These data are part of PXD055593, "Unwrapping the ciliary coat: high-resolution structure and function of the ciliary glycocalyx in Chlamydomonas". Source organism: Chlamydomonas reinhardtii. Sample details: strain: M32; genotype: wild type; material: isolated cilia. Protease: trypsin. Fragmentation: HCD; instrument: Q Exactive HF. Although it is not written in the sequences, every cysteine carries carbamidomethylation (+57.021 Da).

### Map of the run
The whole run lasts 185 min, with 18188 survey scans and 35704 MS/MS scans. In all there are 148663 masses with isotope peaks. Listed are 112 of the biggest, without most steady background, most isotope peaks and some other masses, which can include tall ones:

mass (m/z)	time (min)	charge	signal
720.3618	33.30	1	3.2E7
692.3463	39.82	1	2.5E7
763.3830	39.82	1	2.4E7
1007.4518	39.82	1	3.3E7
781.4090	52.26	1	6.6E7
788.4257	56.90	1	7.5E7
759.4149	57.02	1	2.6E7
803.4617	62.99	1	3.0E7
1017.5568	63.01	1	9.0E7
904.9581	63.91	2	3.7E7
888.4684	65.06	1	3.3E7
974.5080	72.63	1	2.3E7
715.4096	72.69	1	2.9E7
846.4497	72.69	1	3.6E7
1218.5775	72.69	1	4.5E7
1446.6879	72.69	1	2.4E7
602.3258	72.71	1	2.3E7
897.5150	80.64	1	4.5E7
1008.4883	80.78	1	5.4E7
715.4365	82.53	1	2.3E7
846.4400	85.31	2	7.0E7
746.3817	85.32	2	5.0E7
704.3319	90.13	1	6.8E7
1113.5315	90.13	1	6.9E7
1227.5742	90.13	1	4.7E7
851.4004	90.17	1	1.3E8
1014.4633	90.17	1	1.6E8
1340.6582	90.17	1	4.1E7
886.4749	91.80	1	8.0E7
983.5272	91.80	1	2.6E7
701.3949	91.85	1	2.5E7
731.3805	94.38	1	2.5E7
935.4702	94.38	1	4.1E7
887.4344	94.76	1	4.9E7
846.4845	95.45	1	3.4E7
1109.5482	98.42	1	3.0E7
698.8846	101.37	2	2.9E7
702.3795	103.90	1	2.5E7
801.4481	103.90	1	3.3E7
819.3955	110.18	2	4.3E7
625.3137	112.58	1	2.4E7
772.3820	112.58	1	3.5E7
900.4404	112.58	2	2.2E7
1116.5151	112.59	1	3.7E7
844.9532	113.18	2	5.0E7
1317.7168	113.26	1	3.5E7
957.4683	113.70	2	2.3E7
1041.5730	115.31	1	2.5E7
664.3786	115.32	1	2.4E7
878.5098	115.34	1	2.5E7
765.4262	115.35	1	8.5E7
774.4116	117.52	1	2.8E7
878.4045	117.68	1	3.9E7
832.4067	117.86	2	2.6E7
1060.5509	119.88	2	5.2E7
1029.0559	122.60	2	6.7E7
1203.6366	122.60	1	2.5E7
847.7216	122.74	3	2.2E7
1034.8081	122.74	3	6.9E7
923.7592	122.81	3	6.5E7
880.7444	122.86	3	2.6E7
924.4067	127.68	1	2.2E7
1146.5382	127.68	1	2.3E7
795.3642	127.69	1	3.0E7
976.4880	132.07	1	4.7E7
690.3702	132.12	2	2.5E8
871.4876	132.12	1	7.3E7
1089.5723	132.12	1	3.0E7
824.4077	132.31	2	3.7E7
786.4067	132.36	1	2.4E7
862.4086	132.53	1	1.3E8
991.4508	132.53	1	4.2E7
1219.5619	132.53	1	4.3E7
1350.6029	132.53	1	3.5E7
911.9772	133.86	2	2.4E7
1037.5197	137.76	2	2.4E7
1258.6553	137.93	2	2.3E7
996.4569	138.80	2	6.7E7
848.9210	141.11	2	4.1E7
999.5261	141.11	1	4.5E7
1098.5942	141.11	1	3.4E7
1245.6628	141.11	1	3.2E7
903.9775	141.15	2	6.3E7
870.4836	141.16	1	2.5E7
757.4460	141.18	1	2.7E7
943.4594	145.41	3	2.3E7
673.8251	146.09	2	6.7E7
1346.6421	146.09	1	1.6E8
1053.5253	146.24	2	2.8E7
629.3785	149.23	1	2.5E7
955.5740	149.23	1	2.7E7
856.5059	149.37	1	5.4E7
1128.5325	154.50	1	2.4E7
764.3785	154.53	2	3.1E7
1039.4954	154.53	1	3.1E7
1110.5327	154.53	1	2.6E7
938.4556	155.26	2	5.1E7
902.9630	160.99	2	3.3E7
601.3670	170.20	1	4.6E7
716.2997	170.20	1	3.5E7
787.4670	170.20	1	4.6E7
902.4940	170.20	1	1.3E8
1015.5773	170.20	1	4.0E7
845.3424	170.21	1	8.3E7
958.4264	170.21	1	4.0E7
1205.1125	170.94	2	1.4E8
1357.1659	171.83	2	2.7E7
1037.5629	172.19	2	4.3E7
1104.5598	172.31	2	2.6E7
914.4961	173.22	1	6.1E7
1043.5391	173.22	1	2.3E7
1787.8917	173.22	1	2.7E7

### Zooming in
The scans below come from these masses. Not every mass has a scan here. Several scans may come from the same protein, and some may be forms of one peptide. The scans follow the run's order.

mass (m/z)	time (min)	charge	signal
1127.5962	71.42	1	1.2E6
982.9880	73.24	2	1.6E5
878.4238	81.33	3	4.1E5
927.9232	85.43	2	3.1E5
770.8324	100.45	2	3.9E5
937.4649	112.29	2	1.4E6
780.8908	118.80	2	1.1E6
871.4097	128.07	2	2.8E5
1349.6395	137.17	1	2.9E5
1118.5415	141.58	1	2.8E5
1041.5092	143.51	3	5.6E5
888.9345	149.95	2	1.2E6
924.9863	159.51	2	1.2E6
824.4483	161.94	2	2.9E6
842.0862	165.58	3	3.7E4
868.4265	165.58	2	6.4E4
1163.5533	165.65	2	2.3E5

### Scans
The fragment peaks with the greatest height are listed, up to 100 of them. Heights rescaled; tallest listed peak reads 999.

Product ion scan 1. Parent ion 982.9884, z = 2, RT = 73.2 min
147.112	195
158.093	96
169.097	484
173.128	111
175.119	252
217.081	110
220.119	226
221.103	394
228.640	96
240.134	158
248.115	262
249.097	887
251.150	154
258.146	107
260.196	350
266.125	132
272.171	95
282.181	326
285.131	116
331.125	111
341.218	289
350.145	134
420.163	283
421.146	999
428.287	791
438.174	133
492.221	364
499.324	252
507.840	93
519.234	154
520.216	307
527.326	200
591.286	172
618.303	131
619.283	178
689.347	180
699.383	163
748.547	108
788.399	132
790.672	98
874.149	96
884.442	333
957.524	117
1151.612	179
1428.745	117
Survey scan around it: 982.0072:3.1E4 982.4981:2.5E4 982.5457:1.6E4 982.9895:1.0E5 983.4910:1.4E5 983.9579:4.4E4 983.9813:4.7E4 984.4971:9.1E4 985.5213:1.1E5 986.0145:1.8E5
What each peak is: y1 at 147.112; AP internal at 169.097; APA internal at 240.134; b2-H2O at 248.115; b2-NH3 at 249.097; VTG internal at 258.146; y2 at 260.196; b2 at 266.125; PAL internal at 282.181; TND internal at 331.125; b4-H2O at 420.163; b4-NH3 at 421.146; y4 at 428.287; b4 at 438.174; y5 at 499.324; b5-H2O at 519.234; b5-NH3 at 520.216; b6-H2O at 618.303; b13^2 at 619.283; b7-H2O at 689.347; b8-H2O at 788.399; y15 at 1428.745
Interpretation: QHGDVVAVTGDGTNDAPALK (confidence 0.90)
Protein: Calcium-transporting ATPase (CHLRE_12g505350v5, A0A2K3D2Z5)

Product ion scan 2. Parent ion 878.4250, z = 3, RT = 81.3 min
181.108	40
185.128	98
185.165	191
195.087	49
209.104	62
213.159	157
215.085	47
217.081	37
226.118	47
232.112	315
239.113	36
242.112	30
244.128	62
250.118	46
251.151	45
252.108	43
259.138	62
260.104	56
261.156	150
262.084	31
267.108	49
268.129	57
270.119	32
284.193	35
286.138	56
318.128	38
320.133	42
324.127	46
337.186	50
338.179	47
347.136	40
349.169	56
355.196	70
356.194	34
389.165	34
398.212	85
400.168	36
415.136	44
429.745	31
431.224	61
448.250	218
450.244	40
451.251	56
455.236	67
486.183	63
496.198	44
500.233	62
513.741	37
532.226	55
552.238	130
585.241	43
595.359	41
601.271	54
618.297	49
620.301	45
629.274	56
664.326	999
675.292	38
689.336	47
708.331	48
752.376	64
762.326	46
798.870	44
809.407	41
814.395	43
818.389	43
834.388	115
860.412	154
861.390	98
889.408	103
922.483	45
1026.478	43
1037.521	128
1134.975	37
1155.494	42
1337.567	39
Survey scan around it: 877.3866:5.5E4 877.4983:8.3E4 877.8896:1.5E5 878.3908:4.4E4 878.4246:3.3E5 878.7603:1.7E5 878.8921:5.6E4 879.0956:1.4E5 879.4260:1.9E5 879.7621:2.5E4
What each peak is: b2 at 185.128; y2-NH3 at 244.128; y2 at 261.156; GLD internal at 286.138; HEG internal at 324.127; SLH internal at 338.179; b4-H2O at 355.196; y3 at 398.212; y4 at 455.236; PSTVD internal at 500.233; y9^2 at 513.741; y5-NH3 at 601.271; y5 at 618.297; y6 at 689.336; y15^2 at 798.870; b8 at 809.407; y7 at 818.389; y8 at 889.408; b9 at 922.483; y9 at 1026.478; b10 at 1037.521
Interpretation: LATSLHEGLDPSTVDAHAEAYGHNK (confidence 0.99)
Protein: Calcium-transporting ATPase (CHLRE_12g505350v5, A0A2K3D2Z5)

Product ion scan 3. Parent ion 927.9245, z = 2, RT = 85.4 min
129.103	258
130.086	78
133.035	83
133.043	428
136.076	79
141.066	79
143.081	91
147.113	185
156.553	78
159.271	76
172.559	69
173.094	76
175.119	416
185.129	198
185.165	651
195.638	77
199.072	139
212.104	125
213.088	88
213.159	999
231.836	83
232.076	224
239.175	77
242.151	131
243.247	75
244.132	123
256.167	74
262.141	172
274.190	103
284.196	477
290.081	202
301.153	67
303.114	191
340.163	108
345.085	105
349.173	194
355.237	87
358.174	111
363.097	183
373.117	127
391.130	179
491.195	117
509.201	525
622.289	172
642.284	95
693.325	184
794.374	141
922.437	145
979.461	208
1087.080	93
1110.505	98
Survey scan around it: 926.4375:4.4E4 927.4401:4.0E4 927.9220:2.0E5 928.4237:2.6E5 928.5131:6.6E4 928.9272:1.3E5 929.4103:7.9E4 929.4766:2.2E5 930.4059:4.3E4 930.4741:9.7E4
What each peak is: y1-H2O at 129.103; y1-NH3 at 130.086; imm(C(cam)) at 133.043; AA internal at 143.081; y1 at 147.113; AT internal at 173.094; LA internal at 185.129; a2 at 185.165; b2 at 213.159; AC internal at 232.076; y2-H2O at 244.132; LAA internal at 256.167; y2 at 262.141; b3 at 284.196; CE internal at 290.081; GATA internal at 301.153; AAC internal at 303.114; CSD-H2O internal at 345.085; y3 at 349.173; b4 at 355.237; CSD internal at 363.097; CET-H2O internal at 373.117; CET internal at 391.130; y4-H2O at 491.195; y4 at 509.201; y5 at 622.289; y6 at 693.325; y7 at 794.374; y9 at 922.437; y10 at 979.461; y11 at 1110.505
Interpretation: VLAACETMGGATAICSDK (confidence 0.99)
Protein: Calcium-transporting ATPase (CHLRE_12g505350v5, A0A2K3D2Z5)

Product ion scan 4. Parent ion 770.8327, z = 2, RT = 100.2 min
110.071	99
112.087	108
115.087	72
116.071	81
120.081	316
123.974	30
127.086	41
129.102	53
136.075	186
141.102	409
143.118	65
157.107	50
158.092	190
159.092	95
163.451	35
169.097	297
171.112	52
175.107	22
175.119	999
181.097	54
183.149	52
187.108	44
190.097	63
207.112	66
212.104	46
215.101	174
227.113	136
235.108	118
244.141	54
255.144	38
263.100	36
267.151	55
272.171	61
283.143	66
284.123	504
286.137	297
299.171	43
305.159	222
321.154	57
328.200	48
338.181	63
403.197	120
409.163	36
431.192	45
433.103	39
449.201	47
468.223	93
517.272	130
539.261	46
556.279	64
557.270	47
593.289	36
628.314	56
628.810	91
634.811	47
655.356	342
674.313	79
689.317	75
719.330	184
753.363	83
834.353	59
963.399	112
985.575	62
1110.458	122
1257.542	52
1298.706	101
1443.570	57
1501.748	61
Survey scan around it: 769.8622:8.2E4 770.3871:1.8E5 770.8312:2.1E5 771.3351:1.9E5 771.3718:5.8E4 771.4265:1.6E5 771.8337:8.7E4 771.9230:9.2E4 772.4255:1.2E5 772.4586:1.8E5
What each peak is: imm(R-NH3) at 112.087; imm(F) at 120.081; a2 at 141.102; y1-H2O at 157.107; y1-NH3 at 158.092; b2 at 169.097; y1 at 175.119; DF-CO internal at 235.108; DF internal at 263.100; b3 at 284.123; a4 at 403.197; b4 at 431.192; y4 at 517.272; y6 at 719.330; y7 at 834.353; y8 at 963.399; y9 at 1110.458; y10 at 1257.542
Interpretation: PADFFEDSDNLDR (confidence 0.99)
Protein: Calcium-transporting ATPase (CHLRE_12g505350v5, A0A2K3D2Z5)

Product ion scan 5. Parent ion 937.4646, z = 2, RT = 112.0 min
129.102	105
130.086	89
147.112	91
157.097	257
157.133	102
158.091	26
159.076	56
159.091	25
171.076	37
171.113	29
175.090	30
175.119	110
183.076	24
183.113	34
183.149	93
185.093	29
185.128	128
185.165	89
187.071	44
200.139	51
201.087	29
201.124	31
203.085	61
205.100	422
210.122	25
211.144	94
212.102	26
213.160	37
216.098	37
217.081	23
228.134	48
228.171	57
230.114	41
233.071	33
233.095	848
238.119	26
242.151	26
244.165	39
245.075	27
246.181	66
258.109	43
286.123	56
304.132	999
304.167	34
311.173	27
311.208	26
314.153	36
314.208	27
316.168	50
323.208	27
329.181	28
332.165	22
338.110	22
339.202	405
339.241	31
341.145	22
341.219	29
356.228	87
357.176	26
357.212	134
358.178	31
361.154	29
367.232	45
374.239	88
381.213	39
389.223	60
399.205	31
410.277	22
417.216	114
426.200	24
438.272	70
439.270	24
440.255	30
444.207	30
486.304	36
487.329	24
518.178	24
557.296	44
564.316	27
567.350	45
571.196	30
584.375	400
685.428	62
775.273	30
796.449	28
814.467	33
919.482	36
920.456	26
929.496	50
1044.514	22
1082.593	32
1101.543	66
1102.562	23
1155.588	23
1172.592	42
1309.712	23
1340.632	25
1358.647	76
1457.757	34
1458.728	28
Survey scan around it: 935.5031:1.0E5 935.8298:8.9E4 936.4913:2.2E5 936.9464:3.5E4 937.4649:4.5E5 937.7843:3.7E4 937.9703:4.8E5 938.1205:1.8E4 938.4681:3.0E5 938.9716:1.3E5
What each peak is: y1-H2O at 129.102; y1-NH3 at 130.086; y1 at 147.112; VG internal at 157.097; AL-CO internal at 157.133; GE-CO internal at 159.076; MA-CO internal at 175.090; EA-H2O internal at 183.076; PL-CO internal at 183.149; AL internal at 185.128; LV-CO internal at 185.165; GE internal at 187.071; QV-CO internal at 200.139; EA internal at 201.087; MA internal at 203.085; a2 at 205.100; PL internal at 211.144; LV internal at 213.160; DE-CO internal at 217.081; QV internal at 228.134; y2-H2O at 228.171; b2 at 233.095; LQ internal at 242.151; DE internal at 245.075; y2 at 246.181; GEA internal at 258.109; b3-H2O at 286.123; b3 at 304.132; MAL internal at 316.168; PLQ internal at 339.202; LQV internal at 341.219; y3-H2O at 356.228; VGEA internal at 357.176; y3-NH3 at 357.212; y3 at 374.239; a4 at 389.223; b4-H2O at 399.205; b4 at 417.216; PLQV internal at 438.272; y4 at 487.329; y5-NH3 at 567.350; y5 at 584.375; y6 at 685.428; y7-H2O at 796.449; y7 at 814.467; y8 at 929.496; y9 at 1044.514; y10 at 1101.543; y13-H2O at 1340.632; y13 at 1358.647
Interpretation: TMALVGEAGDDETPLQVK (confidence 0.99)
Protein: Calcium-transporting ATPase (CHLRE_12g505350v5, A0A2K3D2Z5)

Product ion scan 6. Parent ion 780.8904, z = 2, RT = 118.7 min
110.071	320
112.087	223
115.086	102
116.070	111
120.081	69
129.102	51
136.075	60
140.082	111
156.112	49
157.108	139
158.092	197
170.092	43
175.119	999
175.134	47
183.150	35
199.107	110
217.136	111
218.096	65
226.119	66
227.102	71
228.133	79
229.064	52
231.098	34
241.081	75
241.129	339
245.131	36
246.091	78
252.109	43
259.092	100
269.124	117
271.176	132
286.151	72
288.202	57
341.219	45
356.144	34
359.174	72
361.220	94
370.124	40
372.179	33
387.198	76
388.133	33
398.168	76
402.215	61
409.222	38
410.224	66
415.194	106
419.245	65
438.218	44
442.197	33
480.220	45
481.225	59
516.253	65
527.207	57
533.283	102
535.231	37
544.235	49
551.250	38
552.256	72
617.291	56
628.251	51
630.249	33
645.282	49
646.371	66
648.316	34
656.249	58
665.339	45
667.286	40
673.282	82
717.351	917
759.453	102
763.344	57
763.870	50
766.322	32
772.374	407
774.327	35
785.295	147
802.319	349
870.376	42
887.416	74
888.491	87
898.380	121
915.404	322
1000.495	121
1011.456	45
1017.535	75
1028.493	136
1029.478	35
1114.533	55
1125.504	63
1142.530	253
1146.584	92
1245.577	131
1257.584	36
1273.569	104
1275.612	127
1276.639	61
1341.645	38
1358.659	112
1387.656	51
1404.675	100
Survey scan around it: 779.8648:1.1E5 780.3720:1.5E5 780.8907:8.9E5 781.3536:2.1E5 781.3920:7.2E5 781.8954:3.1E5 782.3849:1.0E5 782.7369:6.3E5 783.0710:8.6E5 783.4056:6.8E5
What each peak is: imm(R-NH3) at 112.087; y1-H2O at 157.108; y1-NH3 at 158.092; y1 at 175.119; ML-CO internal at 217.136; NM-CO internal at 218.096; IN internal at 228.133; EE-CO internal at 231.098; EE-H2O internal at 241.081; ML internal at 245.131; NM internal at 246.091; EE internal at 259.092; b2-NH3 at 269.124; y2-NH3 at 271.176; b2 at 286.151; y2 at 288.202; LIN internal at 341.219; INM internal at 359.174; EEE-H2O internal at 370.124; a3 at 387.198; EEE internal at 388.133; b3-NH3 at 398.168; y3-NH3 at 402.215; b3 at 415.194; y3 at 419.245; y4-NH3 at 516.253; b4-NH3 at 527.207; y4 at 533.283; b4 at 544.235; a5 at 645.282; y5 at 646.371; b5-NH3 at 656.249; b5 at 673.282; y6 at 759.453; precursor-NH3^2 at 772.374; a6 at 774.327; b6-NH3 at 785.295; b6 at 802.319; y7 at 888.491; b7-NH3 at 898.380; b7 at 915.404; y8-NH3 at 1000.495; b8-NH3 at 1011.456; y8 at 1017.535; b8 at 1028.493; a9 at 1114.533; b9-NH3 at 1125.504; b9 at 1142.530; y9 at 1146.584; a10 at 1245.577; b10 at 1273.569; y10 at 1275.612; y11-NH3 at 1387.656; y11 at 1404.675
Interpretation: REEEEELINMLR (confidence 0.99)
Protein: Meiosis-specific nuclear structural protein 1 (CHLRE_17g737100v5, A0A2K3CRG7)

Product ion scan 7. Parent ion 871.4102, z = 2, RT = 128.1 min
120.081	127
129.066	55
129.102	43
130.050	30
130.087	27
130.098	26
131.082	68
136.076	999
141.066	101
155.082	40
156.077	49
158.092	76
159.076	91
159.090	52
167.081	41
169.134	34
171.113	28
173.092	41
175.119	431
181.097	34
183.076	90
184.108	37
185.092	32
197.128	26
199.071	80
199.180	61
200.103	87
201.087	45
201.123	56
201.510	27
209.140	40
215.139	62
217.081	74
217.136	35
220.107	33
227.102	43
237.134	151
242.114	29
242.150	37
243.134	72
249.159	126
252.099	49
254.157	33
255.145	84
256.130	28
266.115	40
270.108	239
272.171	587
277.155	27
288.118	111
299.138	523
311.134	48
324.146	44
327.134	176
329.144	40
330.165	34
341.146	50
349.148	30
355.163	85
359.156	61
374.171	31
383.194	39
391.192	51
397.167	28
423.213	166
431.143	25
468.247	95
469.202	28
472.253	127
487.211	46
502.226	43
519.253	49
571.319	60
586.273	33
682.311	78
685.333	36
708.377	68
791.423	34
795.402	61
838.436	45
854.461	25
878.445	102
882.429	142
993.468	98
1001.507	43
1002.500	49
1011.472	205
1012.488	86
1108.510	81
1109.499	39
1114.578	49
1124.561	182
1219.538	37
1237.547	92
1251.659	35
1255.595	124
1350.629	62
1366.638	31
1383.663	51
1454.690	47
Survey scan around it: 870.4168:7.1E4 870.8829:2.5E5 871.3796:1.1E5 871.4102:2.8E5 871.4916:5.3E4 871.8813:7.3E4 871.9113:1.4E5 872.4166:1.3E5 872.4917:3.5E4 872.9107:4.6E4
What each peak is: a2 at 131.082; imm(Y) at 136.076; b2-H2O at 141.066; y1-NH3 at 158.092; b2 at 159.076; EA-CO internal at 173.092; y1 at 175.119; EA-H2O internal at 183.076; SE-H2O internal at 199.071; AQ internal at 200.103; EA internal at 201.087; SL internal at 201.123; LE-CO internal at 215.139; SE internal at 217.081; LE internal at 243.134; LY-CO internal at 249.159; b3-H2O at 270.108; LY internal at 277.155; b3 at 288.118; EAQ-H2O internal at 311.134; EAQ internal at 329.144; LES internal at 330.165; b4-H2O at 341.146; b4 at 359.156; y3-NH3 at 374.171; y3 at 391.192; b5-H2O at 469.202; b5 at 487.211; y4-NH3 at 502.226; y4 at 519.253; y5 at 682.311; y6 at 795.402; y7 at 882.429; y8-H2O at 993.468; y8 at 1011.472; y9 at 1124.561; y10 at 1255.595; y11-NH3 at 1366.638; y11 at 1383.663; y12 at 1454.690
Interpretation: ASEAQMLESLYQSER (confidence 0.99)
Protein: Meiosis-specific nuclear structural protein 1 (CHLRE_17g737100v5, A0A2K3CRG7)

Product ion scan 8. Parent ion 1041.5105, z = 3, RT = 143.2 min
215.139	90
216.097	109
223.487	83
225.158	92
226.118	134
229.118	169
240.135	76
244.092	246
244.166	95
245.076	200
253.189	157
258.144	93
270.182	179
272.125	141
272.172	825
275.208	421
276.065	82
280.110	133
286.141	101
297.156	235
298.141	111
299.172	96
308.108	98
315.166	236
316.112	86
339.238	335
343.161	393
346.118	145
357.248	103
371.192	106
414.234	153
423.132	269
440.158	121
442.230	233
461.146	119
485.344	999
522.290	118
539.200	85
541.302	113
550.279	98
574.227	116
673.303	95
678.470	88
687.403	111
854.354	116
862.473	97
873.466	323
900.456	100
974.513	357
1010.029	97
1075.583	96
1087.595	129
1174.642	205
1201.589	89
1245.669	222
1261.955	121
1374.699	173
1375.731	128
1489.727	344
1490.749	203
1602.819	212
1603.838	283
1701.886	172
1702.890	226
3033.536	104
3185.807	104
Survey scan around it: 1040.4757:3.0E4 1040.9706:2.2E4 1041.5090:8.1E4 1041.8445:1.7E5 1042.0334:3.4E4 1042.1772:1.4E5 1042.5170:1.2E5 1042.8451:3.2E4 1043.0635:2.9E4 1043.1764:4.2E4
What each peak is: ADG internal at 244.092; b3 at 270.182; DGV internal at 272.125; y2 at 275.208; VAD internal at 286.141; QGL internal at 299.172; DEA internal at 316.112; PIK internal at 339.238; VADG internal at 343.161; CQG internal at 346.118; a5 at 414.234; CFD internal at 423.132; b5 at 442.230; DCQG internal at 461.146; y4 at 485.344; b6 at 541.302; y6 at 687.403; y8 at 873.466; y9 at 974.513; y10 at 1087.595; y11 at 1174.642; y12 at 1245.669; y13 at 1374.699; y14 at 1489.727; y15 at 1602.819; y16 at 1701.886; y16 M+1 at 1702.890
Interpretation: VVADGVCFDCQGLVIDEASLTGESDPIKK (confidence 0.99)
Protein: Calcium-transporting ATPase (CHLRE_12g505350v5, A0A2K3D2Z5)

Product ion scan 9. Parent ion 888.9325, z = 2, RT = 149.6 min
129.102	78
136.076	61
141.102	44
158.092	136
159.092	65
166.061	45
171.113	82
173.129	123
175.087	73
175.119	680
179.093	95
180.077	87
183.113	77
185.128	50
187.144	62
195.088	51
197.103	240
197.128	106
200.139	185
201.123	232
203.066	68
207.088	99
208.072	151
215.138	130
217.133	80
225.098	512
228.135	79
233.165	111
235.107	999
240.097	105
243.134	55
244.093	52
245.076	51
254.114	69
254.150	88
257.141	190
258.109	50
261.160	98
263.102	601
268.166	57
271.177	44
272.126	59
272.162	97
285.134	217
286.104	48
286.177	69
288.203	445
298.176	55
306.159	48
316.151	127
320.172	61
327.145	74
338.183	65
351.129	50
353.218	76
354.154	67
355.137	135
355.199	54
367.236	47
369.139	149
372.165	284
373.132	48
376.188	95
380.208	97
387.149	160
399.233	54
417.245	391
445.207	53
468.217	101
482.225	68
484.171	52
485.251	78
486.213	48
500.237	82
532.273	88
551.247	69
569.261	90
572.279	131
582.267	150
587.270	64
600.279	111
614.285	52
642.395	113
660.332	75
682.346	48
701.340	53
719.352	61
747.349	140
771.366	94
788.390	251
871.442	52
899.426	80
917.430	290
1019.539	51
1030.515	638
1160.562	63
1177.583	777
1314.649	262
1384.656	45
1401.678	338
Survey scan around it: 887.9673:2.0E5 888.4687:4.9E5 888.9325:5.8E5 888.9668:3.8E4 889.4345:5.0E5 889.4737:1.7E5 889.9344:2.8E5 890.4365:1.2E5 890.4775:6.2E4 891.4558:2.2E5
What each peak is: y1-NH3 at 158.092; IS-CO internal at 173.129; y1 at 175.119; IS-H2O internal at 183.113; SH-CO internal at 197.103; IS internal at 201.123; SH-H2O internal at 207.088; LE-CO internal at 215.138; SH internal at 225.098; FI-CO internal at 233.165; a2 at 235.107; EQ-H2O internal at 240.097; LE internal at 243.134; QD internal at 244.093; DE internal at 245.076; HF-CO internal at 257.141; EQ internal at 258.109; FI internal at 261.160; b2 at 263.102; y2-NH3 at 271.177; HF internal at 285.134; y2 at 288.203; ISH-H2O internal at 320.172; ISH internal at 338.183; SHF-H2O internal at 354.154; SHF internal at 372.165; QDE internal at 373.132; b3 at 376.188; y3-H2O at 399.233; y3 at 417.245; b4-H2O at 445.207; FISH internal at 485.251; y4 at 532.273; a5 at 572.279; b5-H2O at 582.267; b5 at 600.279; y5 at 660.332; y11^2 at 701.340; a6 at 719.352; b6 at 747.349; y6-NH3 at 771.366; y6 at 788.390; y7-H2O at 899.426; y7 at 917.430; y8 at 1030.515; y9-NH3 at 1160.562; y9 at 1177.583; y10 at 1314.649; y11-NH3 at 1384.656; y11 at 1401.678
Interpretation: DFISHFLEQQDELR (confidence 0.99)
Protein: Meiosis-specific nuclear structural protein 1 (CHLRE_17g737100v5, A0A2K3CRG7)

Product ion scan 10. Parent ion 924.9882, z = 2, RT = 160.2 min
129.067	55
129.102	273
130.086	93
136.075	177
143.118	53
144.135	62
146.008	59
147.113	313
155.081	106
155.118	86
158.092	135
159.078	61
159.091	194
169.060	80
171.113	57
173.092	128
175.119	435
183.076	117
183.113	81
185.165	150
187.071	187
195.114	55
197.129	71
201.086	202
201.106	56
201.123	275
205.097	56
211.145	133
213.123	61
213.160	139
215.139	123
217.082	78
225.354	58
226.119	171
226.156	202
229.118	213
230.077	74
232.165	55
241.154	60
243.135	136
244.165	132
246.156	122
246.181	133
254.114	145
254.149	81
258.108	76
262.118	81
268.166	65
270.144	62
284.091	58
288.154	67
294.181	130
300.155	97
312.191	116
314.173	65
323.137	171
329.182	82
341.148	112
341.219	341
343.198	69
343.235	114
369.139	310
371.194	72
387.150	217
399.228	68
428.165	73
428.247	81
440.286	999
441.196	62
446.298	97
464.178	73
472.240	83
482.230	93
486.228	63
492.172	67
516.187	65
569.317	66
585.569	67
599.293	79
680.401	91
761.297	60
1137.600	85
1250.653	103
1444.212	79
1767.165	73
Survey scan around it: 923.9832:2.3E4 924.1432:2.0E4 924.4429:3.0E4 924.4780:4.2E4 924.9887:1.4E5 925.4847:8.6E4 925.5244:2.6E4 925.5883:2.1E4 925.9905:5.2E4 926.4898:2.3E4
What each peak is: y1-H2O at 129.102; y1-NH3 at 130.086; y1 at 147.113; a2 at 173.092; b2-H2O at 183.076; b2 at 201.086; y2 at 246.181; b3-H2O at 254.114; AAD internal at 258.108; SSI-H2O internal at 270.144; SSI internal at 288.154; ADI internal at 300.155; b4-H2O at 369.139; AADI internal at 371.194; b4 at 387.150; y4 at 446.298; DNFS internal at 464.178; b5-H2O at 482.230; DDNF internal at 492.172; b6 at 599.293; y6 at 680.401; y10 at 1137.600; y11 at 1250.653
Interpretation: EAADIVILDDNFSSIVK (confidence 0.99)
Protein: Calcium-transporting ATPase (CHLRE_12g505350v5, A0A2K3D2Z5)

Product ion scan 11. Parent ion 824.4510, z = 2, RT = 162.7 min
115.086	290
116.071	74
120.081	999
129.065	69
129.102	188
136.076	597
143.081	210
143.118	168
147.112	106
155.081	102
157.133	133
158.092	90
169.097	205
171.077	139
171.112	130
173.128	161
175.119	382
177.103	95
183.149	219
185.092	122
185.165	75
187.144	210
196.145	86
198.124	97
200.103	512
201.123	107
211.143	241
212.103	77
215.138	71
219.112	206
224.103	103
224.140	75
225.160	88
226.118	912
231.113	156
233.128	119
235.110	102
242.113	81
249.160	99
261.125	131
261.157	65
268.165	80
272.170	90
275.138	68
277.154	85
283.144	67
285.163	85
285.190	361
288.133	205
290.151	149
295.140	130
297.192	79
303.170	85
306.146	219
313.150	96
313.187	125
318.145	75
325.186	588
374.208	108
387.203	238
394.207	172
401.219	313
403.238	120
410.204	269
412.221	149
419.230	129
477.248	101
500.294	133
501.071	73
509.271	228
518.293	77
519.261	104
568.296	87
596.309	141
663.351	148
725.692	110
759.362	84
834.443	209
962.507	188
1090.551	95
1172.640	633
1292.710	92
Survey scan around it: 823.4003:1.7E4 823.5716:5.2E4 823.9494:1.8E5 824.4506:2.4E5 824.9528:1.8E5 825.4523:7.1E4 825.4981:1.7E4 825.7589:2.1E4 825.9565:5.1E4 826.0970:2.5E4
What each peak is: a2 at 115.086; imm(F) at 120.081; imm(Y) at 136.076; b2 at 143.081; y1-NH3 at 158.092; y1 at 175.119; b3 at 200.103; a4 at 285.190; b4 at 313.187; LYP internal at 374.208; y8 at 834.443; y9 at 962.507; y11 at 1172.640
Interpretation: AAGLYPLQGAAAELFR (confidence 0.90)
Protein: EF-hand domain-containing protein (CHLRE_14g609202v5, A0A2K3CX80)

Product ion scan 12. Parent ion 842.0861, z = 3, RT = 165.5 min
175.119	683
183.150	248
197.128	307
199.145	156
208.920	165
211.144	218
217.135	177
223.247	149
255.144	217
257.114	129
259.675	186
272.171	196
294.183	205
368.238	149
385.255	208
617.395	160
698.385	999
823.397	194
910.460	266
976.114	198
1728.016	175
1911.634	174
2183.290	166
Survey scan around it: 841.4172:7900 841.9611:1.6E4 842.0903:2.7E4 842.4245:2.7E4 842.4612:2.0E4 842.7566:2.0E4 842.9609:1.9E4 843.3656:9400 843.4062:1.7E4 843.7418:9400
What each peak is: y1 at 175.119; LP-CO internal at 183.150; b2 at 199.145; LP internal at 211.144; y2-NH3 at 255.144; y2 at 272.171; y3 at 385.255; y6 at 698.385; y8 at 910.460
Interpretation: VVEGWFAGQQFDHLPDPSELPR (confidence 0.90)
Protein: Calcium-transporting ATPase (CHLRE_12g505350v5, A0A2K3D2Z5)

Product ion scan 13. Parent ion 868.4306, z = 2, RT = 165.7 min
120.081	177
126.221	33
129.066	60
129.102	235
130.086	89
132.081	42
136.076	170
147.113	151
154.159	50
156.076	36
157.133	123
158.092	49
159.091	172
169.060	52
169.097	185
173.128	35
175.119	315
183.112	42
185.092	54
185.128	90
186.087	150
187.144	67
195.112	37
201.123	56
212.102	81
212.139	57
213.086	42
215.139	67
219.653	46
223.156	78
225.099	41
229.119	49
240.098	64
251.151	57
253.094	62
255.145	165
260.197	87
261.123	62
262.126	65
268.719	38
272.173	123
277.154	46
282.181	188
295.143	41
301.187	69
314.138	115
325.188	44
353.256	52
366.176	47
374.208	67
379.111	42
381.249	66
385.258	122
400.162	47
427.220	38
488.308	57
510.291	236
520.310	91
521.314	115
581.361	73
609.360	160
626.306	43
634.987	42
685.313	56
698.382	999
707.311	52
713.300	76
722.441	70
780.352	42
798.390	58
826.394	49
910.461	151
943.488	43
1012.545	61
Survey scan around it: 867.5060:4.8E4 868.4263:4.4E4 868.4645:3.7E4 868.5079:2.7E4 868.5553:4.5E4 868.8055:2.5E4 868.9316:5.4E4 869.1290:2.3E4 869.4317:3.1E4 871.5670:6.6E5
Compared with scan 12, the neutral mass is about 788.39 Da lighter. The two peak together, so the shorter may have broken off the longer in the ion source. The peaks in common include scan 12's y1, y2, y3, y6 and y8.
What each peak is: imm(F) at 120.081; a2 at 158.092; b2-NH3 at 169.060; y1 at 175.119; b2 at 186.087; y2-NH3 at 255.145; y2 at 272.173; DHL internal at 366.176; y3 at 385.258; FDH internal at 400.162; PSEL internal at 427.220; y6 at 698.382; b6 at 713.300; a7 at 798.390; b7 at 826.394; y8 at 910.461
Interpretation: GQQFDHLPDPSELPR (confidence 0.99)
Protein: Calcium-transporting ATPase (CHLRE_12g505350v5, A0A2K3D2Z5)

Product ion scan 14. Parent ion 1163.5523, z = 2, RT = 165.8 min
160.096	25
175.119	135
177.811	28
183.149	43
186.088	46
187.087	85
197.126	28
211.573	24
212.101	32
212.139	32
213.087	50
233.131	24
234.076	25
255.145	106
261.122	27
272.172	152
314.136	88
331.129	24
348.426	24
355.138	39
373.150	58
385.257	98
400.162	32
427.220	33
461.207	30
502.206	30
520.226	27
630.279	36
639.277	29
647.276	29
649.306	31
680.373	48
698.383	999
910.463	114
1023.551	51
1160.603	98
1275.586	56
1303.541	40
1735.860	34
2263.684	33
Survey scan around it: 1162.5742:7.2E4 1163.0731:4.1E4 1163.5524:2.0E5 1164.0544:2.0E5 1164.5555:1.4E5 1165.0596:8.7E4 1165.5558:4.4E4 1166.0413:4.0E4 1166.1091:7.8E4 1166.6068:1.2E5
Against scan 12, this peptide measures about 198.15 Da lighter. Recurring here: scan 12's y1, y2, y3, y6 and y8.
What each peak is: y1 at 175.119; GQ internal at 186.088; PD internal at 213.087; y2-NH3 at 255.145; y2 at 272.172; PSE internal at 314.136; b3-H2O at 355.138; b3 at 373.150; y3 at 385.257; FDH internal at 400.162; PSEL internal at 427.220; b4-H2O at 502.206; b4 at 520.226; y6-H2O at 680.373; y6 at 698.383; y8 at 910.463; y9 at 1023.551; y10 at 1160.603; b11 at 1303.541; y15 at 1735.860
Interpretation: EGWFAGQQFDHLPDPSELPR (confidence 0.99)
Protein: Calcium-transporting ATPase (CHLRE_12g505350v5, A0A2K3D2Z5)

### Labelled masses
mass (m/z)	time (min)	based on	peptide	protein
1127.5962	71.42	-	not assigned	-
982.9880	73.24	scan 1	QHGDVVAVTGDGTNDAPALK	Calcium-transporting ATPase (A0A2K3D2Z5)
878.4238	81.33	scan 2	LATSLHEGLDPSTVDAHAEAYGHNK	Calcium-transporting ATPase (A0A2K3D2Z5)
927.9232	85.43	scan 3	VLAACETMGGATAICSDK	Calcium-transporting ATPase (A0A2K3D2Z5)
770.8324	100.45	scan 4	PADFFEDSDNLDR	Calcium-transporting ATPase (A0A2K3D2Z5)
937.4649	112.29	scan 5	TMALVGEAGDDETPLQVK	Calcium-transporting ATPase (A0A2K3D2Z5)
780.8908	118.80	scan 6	REEEEELINMLR	Meiosis-specific nuclear structural protein 1 (A0A2K3CRG7)
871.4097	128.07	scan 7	ASEAQMLESLYQSER	Meiosis-specific nuclear structural protein 1 (A0A2K3CRG7)
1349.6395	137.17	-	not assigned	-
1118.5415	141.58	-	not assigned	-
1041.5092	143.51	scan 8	VVADGVCFDCQGLVIDEASLTGESDPIKK	Calcium-transporting ATPase (A0A2K3D2Z5)
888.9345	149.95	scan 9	DFISHFLEQQDELR	Meiosis-specific nuclear structural protein 1 (A0A2K3CRG7)
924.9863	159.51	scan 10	EAADIVILDDNFSSIVK	Calcium-transporting ATPase (A0A2K3D2Z5)
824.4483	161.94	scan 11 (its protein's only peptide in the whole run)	AAGLYPLQGAAAELFR	EF-hand domain-containing protein (A0A2K3CX80) (rests on one peptide)
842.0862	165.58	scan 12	VVEGWFAGQQFDHLPDPSELPR	Calcium-transporting ATPase (A0A2K3D2Z5)
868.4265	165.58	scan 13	GQQFDHLPDPSELPR	Calcium-transporting ATPase (A0A2K3D2Z5)
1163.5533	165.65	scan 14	EGWFAGQQFDHLPDPSELPR	Calcium-transporting ATPase (A0A2K3D2Z5)

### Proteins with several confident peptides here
- Scans 1, 2, 3, 4, 5, 8, 10, 12, 13 and 14: 10 peptides of Calcium-transporting ATPase (CHLRE_12g505350v5, A0A2K3D2Z5). These scans cover residues 54-78, 196-224, 259-276, 363-380, 391-412, 558-570, 670-689 and 707-723 of its 1127 residues.
- Scans 6, 7 and 9: 3 peptides of Meiosis-specific nuclear structural protein 1 (CHLRE_17g737100v5, A0A2K3CRG7). These scans cover residues 75-89, 254-267 and 324-335 of its 505 residues.